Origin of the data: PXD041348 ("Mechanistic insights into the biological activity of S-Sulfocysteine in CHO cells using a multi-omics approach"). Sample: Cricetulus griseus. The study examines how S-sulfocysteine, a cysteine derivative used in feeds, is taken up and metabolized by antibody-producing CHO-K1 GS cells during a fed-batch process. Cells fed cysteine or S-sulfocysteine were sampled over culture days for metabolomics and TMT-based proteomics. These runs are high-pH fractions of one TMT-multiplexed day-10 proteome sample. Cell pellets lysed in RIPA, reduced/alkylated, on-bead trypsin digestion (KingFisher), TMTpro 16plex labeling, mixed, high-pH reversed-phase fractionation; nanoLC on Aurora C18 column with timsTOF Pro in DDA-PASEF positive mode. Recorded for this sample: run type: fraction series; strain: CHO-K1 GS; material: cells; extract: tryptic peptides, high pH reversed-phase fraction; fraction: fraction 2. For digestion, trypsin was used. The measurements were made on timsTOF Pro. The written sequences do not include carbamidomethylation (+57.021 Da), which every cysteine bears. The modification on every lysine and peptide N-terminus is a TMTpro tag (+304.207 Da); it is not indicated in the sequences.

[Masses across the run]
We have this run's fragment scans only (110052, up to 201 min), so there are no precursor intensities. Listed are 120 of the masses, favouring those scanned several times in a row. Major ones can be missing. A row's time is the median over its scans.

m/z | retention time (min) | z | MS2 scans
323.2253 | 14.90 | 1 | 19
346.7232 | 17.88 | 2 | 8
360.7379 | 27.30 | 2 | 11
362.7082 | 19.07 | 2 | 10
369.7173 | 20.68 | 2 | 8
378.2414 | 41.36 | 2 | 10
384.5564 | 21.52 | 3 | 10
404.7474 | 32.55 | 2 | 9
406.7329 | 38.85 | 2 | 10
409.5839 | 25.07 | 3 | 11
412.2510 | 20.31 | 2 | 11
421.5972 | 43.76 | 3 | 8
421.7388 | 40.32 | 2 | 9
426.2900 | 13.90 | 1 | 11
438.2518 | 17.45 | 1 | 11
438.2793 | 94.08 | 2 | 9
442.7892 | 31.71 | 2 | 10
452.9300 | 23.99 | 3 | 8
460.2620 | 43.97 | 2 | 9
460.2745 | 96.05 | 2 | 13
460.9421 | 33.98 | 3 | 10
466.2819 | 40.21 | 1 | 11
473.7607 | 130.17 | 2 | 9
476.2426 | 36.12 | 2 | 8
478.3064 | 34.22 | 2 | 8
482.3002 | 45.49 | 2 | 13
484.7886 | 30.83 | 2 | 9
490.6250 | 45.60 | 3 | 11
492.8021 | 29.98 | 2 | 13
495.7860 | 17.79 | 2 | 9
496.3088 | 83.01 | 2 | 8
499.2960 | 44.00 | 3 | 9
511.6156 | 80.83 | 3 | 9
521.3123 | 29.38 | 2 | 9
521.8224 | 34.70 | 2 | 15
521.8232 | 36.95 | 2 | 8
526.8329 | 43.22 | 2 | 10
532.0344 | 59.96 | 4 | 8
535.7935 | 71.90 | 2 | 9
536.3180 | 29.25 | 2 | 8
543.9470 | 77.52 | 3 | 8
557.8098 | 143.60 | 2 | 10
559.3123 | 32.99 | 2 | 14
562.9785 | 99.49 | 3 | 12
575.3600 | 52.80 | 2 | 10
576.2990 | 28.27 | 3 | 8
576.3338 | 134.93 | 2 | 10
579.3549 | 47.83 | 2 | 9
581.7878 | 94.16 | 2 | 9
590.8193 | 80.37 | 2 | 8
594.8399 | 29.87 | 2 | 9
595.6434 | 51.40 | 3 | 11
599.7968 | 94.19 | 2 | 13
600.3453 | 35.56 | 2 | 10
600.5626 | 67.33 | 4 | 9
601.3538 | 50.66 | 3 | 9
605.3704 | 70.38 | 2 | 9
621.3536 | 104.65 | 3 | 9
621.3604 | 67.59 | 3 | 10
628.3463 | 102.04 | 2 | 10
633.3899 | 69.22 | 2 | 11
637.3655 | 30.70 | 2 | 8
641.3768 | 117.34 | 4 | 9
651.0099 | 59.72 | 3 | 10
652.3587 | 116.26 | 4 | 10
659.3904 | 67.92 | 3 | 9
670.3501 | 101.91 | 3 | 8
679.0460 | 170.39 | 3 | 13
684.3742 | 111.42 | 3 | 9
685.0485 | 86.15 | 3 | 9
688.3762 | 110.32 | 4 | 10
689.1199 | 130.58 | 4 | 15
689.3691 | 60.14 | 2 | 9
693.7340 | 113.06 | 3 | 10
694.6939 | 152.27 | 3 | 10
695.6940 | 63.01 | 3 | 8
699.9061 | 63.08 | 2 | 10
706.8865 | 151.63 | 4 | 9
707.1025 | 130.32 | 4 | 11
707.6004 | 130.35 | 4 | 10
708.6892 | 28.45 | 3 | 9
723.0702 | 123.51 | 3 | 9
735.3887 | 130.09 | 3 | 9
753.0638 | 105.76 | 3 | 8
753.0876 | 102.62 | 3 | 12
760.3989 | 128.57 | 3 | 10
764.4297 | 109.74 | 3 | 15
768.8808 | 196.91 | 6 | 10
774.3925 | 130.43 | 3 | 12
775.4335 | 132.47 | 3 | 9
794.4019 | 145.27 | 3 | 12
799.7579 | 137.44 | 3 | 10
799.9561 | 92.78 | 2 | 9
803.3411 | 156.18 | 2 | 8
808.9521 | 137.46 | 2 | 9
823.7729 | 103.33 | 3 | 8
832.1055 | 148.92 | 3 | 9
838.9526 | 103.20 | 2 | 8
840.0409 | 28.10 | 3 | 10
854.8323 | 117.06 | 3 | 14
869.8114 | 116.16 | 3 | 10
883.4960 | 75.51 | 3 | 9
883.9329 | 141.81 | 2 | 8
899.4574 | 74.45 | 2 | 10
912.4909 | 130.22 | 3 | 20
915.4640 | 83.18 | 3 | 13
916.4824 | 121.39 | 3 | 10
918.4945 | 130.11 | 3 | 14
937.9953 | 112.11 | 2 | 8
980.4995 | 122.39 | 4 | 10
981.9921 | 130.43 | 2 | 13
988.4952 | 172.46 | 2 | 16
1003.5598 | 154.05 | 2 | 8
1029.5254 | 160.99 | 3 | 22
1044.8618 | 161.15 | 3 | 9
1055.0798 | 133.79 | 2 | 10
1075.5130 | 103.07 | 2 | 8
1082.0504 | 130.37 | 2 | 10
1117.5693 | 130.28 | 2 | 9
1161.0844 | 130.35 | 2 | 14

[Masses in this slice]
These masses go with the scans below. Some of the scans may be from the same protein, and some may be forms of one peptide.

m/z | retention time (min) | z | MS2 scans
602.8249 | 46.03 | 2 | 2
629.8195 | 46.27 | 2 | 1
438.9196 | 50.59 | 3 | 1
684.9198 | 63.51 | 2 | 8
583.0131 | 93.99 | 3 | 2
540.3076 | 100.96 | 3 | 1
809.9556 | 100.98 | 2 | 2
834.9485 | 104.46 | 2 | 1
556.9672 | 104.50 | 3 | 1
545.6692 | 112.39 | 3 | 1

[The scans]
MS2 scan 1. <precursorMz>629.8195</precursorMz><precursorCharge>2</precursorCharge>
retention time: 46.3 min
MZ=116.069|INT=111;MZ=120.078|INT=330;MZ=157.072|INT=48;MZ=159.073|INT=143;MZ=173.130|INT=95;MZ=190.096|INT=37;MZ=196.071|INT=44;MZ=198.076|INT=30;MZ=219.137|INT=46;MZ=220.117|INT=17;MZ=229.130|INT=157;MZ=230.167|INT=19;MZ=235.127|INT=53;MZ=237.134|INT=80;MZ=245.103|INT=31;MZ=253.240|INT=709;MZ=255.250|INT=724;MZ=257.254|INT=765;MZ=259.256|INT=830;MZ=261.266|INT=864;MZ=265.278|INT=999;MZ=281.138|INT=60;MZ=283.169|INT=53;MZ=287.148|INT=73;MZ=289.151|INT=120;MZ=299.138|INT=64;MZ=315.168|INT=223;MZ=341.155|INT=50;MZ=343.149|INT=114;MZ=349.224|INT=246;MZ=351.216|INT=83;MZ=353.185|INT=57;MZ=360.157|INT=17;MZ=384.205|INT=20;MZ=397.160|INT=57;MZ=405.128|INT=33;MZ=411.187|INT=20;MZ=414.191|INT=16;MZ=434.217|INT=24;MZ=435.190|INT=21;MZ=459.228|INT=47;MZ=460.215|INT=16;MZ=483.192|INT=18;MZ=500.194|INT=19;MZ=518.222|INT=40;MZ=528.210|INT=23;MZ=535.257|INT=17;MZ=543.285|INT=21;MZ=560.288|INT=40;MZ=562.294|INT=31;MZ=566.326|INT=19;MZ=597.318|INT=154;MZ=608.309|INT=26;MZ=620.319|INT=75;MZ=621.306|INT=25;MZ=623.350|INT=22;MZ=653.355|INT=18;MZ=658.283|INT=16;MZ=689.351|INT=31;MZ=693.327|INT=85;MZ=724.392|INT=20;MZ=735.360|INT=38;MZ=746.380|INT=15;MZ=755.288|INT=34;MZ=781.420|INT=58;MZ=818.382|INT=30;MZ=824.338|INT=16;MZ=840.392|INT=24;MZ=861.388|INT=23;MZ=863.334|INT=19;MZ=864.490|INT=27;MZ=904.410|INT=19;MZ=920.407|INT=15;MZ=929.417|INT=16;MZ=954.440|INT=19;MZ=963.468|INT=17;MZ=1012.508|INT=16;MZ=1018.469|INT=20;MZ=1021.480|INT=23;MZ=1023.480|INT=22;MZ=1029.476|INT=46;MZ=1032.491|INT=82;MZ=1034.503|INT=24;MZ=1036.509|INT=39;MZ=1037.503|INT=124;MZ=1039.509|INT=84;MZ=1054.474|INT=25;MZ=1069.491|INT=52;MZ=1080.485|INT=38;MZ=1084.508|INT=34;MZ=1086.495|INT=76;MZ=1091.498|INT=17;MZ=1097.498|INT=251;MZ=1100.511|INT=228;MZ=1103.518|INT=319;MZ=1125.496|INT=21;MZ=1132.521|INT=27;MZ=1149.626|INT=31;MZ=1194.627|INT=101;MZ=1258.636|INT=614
Annotated peaks: y5 = 535.257 | y7 +SA = 693.327 | y8 +F = 840.392 | b2 +NF = 566.326 | b3 +S = 653.355 | b4 +A = 724.392 | b5 +G = 781.420 | b8 +TSD = 1084.508 | y3-NH3 = 360.157 | y4-H2O = 460.215 | y5-NH3 = 518.222 | prec-NH3++ = 621.306 | prec = 1258.636 | immonium F = 120.078
Call: NFSAGTSDR
Confidence: 90%
Lower-ranked matches: none

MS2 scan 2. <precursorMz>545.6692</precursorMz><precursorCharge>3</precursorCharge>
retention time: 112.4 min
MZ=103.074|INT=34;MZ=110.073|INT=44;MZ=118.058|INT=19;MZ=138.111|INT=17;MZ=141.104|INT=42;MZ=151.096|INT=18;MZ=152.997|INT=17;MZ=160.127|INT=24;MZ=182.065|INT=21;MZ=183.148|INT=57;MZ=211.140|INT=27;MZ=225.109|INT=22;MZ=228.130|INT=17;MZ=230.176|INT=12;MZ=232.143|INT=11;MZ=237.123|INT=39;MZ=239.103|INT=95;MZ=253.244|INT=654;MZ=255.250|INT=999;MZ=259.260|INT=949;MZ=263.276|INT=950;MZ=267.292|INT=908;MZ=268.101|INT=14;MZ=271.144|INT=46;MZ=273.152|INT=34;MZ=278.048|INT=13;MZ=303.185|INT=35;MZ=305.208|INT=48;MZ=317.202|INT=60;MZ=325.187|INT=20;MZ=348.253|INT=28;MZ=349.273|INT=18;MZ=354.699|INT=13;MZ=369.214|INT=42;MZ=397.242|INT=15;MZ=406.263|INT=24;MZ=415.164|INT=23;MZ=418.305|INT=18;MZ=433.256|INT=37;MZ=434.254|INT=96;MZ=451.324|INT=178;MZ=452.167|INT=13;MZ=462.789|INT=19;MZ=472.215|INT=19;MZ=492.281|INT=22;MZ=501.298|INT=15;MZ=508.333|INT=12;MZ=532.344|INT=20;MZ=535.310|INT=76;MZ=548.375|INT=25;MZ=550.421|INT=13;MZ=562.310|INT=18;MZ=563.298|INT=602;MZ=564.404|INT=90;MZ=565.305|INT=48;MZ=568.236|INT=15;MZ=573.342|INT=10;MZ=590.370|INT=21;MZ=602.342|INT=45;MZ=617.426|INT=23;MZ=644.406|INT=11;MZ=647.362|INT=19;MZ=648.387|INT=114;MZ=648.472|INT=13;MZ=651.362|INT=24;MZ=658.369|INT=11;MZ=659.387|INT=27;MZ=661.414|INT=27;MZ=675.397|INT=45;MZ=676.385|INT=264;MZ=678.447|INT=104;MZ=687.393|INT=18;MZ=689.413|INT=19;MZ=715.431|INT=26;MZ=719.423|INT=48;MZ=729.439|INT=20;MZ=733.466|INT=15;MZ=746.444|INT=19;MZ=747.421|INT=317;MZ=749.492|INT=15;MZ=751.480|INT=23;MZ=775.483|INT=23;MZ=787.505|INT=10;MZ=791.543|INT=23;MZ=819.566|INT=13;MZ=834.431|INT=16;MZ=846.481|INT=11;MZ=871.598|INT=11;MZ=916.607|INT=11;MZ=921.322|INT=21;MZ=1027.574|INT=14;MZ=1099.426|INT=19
Annotated peaks: y1 +K = 451.324 | y2 +L = 564.404 | y3 +N = 678.447 | y4 +I = 791.543 | b1 +E = 434.254 | b2 +E = 563.298 | b3 +I = 676.385 | b4 +A = 747.421 | y3-NH3 = 661.414 | b3-H2O = 658.369 | a1 = 406.263 | a2 = 535.310 | a3 = 648.387 | a4 = 719.423 | int(PIN) = 325.187
Call: EEIAPINLK
Confidence: 99%
Lower-ranked matches: none

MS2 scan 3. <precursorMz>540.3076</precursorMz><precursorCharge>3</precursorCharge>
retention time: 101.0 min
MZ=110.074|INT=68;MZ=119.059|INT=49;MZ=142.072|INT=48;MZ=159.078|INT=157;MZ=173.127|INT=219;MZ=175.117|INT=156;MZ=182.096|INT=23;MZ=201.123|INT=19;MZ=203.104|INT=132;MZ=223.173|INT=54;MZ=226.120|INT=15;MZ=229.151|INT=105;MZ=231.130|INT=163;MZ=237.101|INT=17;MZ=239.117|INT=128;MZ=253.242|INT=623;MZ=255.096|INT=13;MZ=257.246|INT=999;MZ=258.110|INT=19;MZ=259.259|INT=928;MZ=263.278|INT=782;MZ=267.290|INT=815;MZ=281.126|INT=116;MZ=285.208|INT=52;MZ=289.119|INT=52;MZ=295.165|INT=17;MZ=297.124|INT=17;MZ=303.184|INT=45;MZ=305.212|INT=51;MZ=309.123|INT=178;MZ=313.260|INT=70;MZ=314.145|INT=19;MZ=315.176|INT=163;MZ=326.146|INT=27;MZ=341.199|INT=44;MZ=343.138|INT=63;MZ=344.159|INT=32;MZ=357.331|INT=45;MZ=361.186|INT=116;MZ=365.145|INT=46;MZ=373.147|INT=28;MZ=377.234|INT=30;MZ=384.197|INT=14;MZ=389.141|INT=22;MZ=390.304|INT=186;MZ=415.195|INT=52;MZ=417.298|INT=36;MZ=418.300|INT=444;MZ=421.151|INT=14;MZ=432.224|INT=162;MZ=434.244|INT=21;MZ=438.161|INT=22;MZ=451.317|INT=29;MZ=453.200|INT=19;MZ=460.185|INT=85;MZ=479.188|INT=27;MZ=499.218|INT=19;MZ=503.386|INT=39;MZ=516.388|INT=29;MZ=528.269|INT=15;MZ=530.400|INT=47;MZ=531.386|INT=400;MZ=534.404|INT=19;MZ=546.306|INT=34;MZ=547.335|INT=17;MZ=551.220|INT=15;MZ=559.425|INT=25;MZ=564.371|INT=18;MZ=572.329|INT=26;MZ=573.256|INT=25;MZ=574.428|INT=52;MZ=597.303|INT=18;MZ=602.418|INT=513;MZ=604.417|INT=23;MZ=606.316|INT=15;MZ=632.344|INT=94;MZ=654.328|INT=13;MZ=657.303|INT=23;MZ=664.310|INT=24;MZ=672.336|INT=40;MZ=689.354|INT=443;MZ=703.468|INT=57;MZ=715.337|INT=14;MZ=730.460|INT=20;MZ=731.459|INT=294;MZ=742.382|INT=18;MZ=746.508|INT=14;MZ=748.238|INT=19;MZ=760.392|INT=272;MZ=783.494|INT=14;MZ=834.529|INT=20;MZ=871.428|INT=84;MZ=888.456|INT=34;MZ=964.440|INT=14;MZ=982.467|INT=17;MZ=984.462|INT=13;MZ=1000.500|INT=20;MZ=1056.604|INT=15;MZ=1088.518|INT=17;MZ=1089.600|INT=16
Annotated peaks: y1 +R = 175.117 | y3 +GE = 361.186 | y4 +A = 432.224 | y6 +SL = 632.344 | y7 +G = 689.354 | y8 +A = 760.392 | y9 +Q = 888.456 | y11 +AE = 1088.518 | b1 +L = 418.300 | b2 +L = 531.386 | b3 +A = 602.418 | b4 +E = 731.459 | y3-NH3 = 344.159 | y4-NH3 = 415.195 | y5-NH3 = 528.269 | y7-NH3 = 672.336 | y8-H2O = 742.382 | y9-NH3 = 871.428 | b8-H2O = 1056.604 | a1 = 390.304 | a2 = 503.386 | a3 = 574.428 | a4 = 703.468 | int(AGE) = 258.110 | tag ion = 305.212
Call: LLAEQAGSLAGER
Confidence: 99%
Lower-ranked matches: none

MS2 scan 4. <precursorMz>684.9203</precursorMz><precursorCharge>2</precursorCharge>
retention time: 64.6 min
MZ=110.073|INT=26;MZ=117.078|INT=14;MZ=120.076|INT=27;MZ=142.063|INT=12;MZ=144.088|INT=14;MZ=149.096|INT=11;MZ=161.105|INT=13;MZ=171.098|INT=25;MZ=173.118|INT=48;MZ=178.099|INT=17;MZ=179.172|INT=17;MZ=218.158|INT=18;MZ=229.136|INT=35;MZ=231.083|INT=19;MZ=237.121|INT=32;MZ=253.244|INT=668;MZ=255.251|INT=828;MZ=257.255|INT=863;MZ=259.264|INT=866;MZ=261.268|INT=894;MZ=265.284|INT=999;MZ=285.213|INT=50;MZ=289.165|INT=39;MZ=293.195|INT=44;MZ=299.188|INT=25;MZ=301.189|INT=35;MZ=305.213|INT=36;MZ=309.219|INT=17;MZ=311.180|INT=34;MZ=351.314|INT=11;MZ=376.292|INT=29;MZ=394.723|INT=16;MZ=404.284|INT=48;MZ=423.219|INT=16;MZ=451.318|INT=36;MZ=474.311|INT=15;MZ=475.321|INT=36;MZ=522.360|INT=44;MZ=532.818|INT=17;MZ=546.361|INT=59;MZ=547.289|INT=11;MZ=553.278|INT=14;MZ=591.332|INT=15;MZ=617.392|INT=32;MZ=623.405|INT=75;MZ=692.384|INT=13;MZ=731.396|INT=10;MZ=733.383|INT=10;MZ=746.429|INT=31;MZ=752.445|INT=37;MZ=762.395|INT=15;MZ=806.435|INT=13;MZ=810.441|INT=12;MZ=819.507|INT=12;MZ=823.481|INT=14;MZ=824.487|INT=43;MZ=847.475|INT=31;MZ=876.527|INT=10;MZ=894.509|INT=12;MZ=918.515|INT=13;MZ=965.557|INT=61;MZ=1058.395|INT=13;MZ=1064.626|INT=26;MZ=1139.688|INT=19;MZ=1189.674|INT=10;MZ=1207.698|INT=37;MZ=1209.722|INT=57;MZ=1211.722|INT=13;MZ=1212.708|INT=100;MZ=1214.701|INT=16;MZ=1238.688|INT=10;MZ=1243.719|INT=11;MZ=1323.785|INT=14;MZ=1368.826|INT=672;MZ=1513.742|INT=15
Annotated peaks: y1 +K = 451.318 | y2 +A = 522.360 | y3 +T = 623.405 | y4 +E = 752.445 | y5 +A = 823.481 | y6 +A = 894.509 | y7 +A = 965.557 | b1 +V = 404.284 | b2 +A = 475.321 | b3 +A = 546.361 | b4 +A = 617.392 | b5 +E = 746.429 | b6 +T = 847.475 | b7 +A = 918.515 | y6-H2O = 876.527 | a1 = 376.292 | prec = 1368.826 | tag ion = 305.213
Call: VAAAETAK
Confidence: 90%
Lower-ranked matches: none

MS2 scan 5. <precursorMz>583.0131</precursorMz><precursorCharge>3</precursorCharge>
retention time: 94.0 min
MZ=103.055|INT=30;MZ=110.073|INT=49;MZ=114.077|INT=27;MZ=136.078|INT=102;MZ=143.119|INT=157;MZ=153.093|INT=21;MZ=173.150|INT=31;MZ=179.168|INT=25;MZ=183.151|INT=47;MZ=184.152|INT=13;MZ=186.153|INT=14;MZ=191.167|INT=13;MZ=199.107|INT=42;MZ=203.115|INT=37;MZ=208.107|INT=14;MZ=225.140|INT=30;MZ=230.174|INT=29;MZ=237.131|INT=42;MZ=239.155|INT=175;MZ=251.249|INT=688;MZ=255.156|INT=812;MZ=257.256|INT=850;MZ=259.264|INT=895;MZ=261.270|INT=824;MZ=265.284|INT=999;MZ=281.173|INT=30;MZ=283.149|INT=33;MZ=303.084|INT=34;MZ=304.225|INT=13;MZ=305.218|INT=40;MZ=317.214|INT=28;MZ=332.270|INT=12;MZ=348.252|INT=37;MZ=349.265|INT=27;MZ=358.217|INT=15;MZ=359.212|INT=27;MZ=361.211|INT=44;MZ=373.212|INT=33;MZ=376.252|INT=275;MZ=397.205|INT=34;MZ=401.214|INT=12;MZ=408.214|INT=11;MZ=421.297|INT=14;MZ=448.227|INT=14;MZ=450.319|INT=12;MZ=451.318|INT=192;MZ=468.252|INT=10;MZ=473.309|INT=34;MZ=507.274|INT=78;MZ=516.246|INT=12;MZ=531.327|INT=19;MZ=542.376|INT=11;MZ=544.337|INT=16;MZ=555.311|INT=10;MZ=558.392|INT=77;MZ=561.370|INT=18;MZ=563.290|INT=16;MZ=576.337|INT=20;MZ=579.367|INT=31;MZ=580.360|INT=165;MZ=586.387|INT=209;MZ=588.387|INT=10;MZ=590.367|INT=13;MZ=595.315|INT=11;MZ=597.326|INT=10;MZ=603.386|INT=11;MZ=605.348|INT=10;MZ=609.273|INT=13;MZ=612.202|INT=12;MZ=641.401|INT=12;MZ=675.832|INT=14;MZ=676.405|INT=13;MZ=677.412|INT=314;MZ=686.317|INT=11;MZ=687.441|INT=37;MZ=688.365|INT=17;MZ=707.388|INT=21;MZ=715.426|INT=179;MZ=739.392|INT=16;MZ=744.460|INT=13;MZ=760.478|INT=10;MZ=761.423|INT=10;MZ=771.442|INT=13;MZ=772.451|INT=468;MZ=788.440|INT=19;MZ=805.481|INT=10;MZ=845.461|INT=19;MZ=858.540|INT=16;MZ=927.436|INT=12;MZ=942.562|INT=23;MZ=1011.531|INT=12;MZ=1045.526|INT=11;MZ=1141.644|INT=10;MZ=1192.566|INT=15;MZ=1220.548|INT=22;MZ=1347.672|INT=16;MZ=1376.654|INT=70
Annotated peaks: y1 +K = 451.318 | y2 +E = 580.360 | y3 +P = 677.412 | y4 +Q = 805.481 | b1 +A = 376.252 | b2 +P = 473.309 | b3 +I = 586.387 | b4 +E = 715.426 | b5 +G = 772.451 | b7 +IG = 942.562 | y4-NH3 = 788.440 | y5-NH3 = 845.461 | a1 = 348.252 | a3 = 558.392 | a5 = 744.460 | int(PIEG) = 397.205
Call: APIEGIGQPEK
Confidence: 99%
Lower-ranked matches: none

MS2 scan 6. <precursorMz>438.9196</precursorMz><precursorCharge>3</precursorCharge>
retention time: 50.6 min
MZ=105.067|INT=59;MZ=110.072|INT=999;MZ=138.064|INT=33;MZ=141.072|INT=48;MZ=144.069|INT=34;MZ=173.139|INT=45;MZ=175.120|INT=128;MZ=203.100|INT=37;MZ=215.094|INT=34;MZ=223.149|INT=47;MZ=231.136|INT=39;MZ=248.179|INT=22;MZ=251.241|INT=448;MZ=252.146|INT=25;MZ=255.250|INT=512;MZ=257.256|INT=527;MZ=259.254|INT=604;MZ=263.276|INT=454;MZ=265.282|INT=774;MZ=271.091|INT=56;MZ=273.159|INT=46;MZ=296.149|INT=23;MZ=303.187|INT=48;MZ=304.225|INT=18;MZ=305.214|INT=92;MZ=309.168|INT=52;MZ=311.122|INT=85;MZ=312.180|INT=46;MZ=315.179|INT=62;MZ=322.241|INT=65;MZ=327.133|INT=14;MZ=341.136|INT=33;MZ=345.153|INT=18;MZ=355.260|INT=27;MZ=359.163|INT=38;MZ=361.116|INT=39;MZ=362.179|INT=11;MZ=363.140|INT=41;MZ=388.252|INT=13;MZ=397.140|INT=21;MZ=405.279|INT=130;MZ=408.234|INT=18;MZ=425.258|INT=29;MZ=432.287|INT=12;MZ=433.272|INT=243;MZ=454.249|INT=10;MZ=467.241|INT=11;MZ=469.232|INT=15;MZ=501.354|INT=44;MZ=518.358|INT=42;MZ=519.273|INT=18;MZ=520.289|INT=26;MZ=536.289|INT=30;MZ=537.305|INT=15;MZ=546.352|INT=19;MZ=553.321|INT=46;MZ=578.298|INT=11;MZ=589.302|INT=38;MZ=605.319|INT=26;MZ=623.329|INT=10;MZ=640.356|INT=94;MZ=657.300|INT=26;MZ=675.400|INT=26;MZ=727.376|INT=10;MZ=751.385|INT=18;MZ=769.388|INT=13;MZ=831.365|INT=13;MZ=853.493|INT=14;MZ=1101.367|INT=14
Annotated peaks: y1 +R = 175.120 | y2 +H = 312.180 | y3 +L = 425.258 | y4 +Q = 553.321 | y5 +S = 640.356 | y6 +E = 769.388 | b1 +Q = 433.272 | b2 +L = 546.352 | b3 +E = 675.400 | y3-NH3 = 408.234 | y4-NH3 = 536.289 | y5-NH3 = 623.329 | y6-H2O = 751.385 | a1 = 405.279 | a2 = 518.358 | immonium H = 110.072 | tag ion = 305.214
Call: QLESQLHR
Confidence: 99%
Lower-ranked matches: none

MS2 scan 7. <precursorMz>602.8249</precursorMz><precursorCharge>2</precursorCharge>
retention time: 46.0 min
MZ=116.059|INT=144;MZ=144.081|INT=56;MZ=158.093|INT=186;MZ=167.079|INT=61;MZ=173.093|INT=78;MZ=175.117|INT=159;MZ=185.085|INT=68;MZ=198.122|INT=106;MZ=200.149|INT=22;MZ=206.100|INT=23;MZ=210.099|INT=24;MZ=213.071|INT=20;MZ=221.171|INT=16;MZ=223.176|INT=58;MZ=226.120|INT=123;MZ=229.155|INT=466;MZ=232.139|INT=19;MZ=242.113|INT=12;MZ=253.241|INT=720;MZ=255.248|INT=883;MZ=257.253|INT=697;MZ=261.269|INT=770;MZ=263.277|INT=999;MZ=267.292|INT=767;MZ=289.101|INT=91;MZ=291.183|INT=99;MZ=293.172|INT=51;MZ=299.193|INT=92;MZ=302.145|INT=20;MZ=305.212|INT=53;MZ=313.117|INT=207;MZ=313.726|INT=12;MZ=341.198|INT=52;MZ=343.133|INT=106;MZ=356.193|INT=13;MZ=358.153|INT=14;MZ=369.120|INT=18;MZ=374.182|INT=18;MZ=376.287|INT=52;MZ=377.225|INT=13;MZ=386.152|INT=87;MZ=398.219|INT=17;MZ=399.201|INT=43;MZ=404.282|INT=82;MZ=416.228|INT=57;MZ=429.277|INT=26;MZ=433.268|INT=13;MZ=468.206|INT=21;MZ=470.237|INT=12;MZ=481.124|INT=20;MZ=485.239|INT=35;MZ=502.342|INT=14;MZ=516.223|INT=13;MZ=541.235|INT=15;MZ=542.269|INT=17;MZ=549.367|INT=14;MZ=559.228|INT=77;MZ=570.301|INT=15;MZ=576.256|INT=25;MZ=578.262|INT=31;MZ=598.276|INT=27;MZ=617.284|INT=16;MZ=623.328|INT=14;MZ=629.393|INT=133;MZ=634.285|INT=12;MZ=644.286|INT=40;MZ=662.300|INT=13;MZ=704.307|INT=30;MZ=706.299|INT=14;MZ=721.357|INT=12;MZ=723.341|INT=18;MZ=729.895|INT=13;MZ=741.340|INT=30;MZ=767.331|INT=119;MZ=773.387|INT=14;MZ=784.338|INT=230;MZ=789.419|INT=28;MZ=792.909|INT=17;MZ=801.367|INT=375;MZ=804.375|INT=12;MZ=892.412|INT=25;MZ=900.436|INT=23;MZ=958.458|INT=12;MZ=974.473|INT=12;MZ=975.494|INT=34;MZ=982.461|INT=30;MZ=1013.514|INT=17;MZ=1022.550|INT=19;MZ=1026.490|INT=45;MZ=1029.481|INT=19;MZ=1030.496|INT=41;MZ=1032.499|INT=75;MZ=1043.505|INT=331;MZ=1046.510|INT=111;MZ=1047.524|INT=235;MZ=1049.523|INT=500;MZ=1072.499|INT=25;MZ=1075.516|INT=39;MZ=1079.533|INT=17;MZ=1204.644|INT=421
Annotated peaks: y1 +R = 175.117 | y2 +G = 232.139 | y4 +PS = 416.228 | y5 +C = 576.256 | y6 +Q = 704.307 | y7 +P = 801.367 | b1 +V = 404.282 | b3 +PQ = 629.393 | b4 +C = 789.419 | y1-NH3 = 158.093 | y3-NH3 = 302.145 | y4-H2O = 398.219 | y4-NH3 = 399.201 | y5-NH3 = 559.228 | y7-NH3 = 784.338 | b7-NH3 = 1013.514 | a1 = 376.287 | prec = 1204.644 | tag ion = 305.212
Call: VPQCPSGR
Confidence: 90%
Lower-ranked matches: none

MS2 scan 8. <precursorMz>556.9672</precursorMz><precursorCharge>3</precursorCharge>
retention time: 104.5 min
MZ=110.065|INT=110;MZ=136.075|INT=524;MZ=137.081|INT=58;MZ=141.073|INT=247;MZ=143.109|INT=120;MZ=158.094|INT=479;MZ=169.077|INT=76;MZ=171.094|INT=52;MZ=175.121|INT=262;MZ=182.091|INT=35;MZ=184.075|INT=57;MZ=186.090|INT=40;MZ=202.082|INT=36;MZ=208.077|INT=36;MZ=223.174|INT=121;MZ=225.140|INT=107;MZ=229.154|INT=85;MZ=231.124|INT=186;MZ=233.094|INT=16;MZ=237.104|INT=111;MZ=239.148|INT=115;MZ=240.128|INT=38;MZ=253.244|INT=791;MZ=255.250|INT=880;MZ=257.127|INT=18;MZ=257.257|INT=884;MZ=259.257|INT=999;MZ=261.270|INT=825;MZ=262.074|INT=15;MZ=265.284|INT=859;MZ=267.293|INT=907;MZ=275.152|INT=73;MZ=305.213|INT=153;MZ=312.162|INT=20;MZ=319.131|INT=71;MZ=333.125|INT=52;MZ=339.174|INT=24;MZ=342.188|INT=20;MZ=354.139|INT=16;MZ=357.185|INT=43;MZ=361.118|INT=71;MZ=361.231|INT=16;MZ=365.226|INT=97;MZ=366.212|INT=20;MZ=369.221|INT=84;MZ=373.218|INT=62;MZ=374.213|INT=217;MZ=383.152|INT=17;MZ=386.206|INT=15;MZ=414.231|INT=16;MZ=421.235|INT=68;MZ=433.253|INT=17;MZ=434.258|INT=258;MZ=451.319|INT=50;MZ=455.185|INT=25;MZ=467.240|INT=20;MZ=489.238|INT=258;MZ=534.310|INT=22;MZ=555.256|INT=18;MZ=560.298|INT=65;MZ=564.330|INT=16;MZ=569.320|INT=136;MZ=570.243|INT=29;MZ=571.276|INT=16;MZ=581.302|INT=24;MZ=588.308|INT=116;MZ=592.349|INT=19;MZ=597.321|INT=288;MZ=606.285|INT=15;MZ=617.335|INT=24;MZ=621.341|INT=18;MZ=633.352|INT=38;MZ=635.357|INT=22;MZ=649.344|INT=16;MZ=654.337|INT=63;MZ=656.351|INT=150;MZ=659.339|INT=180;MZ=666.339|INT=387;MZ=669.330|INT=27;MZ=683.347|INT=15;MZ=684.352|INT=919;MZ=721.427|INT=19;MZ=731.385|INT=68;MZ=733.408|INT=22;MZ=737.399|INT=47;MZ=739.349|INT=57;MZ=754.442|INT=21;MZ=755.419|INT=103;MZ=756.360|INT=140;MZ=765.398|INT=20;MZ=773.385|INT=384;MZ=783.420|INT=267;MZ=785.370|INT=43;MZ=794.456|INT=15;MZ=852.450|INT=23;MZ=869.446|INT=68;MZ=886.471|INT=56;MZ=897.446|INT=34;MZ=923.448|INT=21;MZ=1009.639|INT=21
Annotated peaks: y1 +R = 175.121 | y3 +QA = 374.213 | y4 +D = 489.238 | y5 +V = 588.308 | y6 +A = 659.339 | y7 +N = 773.385 | y8 +L = 886.471 | b1 +E = 434.258 | b2 +Y = 597.321 | b3 +S = 684.352 | b4 +V = 783.420 | y1-NH3 = 158.094 | y3-NH3 = 357.185 | y5-NH3 = 571.276 | y7-NH3 = 756.360 | y8-NH3 = 869.446 | b3-H2O = 666.339 | b4-H2O = 765.398 | a2 = 569.320 | a3 = 656.351 | a4 = 755.419 | int(SVLN) = 414.231 | immonium Y = 136.075 | tag ion = 305.213
Call: EYSVLNAVDQAR
Confidence: 99%
Lower-ranked matches: none

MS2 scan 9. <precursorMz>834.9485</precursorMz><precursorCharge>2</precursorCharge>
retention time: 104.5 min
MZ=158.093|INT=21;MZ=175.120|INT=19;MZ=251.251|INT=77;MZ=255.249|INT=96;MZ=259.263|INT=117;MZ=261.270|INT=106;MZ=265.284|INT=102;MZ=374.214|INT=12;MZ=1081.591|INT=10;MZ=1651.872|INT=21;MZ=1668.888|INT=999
Annotated peaks: y1 +R = 175.120 | y3 +QA = 374.214 | b7 = 1081.591 | y1-NH3 = 158.093 | prec = 1668.888
Call: EYSVLNAVDQAR
Confidence: 90%
Lower-ranked matches: none

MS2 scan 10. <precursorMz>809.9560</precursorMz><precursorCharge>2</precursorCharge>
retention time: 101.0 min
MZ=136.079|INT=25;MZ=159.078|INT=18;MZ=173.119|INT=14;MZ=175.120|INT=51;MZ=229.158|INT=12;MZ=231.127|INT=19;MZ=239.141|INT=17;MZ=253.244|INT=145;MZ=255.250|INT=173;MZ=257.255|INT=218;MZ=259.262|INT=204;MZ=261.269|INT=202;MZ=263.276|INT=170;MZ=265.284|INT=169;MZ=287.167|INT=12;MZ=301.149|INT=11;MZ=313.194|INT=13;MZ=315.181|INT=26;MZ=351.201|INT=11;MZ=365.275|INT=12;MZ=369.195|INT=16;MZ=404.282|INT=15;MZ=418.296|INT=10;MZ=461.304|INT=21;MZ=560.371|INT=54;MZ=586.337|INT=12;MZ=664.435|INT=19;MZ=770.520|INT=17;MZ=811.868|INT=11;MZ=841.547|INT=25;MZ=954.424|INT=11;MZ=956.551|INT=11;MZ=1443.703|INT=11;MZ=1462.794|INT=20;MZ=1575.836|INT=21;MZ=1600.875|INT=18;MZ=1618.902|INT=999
Annotated peaks: y1 +R = 175.120 | b1 +L = 418.296 | prec = 1618.902
Call: LLAEQAGSLAGER
Confidence: 60%
Lower-ranked matches: LAARRDEEAQR - 5%

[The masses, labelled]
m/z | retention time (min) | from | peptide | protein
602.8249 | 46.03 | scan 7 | VPQCPSGR | Adrm1
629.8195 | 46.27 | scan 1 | NFSAGTSDR | Itpk1
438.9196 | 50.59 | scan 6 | QLESQLHR | Utrn
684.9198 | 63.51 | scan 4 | VAAAETAK | Utrn
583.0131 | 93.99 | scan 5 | APIEGIGQPEK | Spryd4
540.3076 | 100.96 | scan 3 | LLAEQAGSLAGER | Itpk1
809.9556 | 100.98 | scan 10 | LLAEQAGSLAGER (uncertain) | Itpk1, if the peptide is right
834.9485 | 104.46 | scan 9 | EYSVLNAVDQAR | Utrn
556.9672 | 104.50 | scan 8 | EYSVLNAVDQAR | Utrn
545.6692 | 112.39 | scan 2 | EEIAPINLK | Utrn

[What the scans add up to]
- Scans 1 and 3: 2 peptides of Inositol-tetrakisphosphate 1-kinase (Itpk1, A0A8C2LCZ8). These scans cover residues 217-225 and 341-353 of its 419 residues. Scan 10 may belong here too.
- Scans 2, 4, 6, 8 and 9: 4 peptides of Utrophin (Utrn, A0A8C2MXZ2). These scans cover residues 2611-2622, 2738-2746, 3056-3063 and 3339-3346 of its 3430 residues.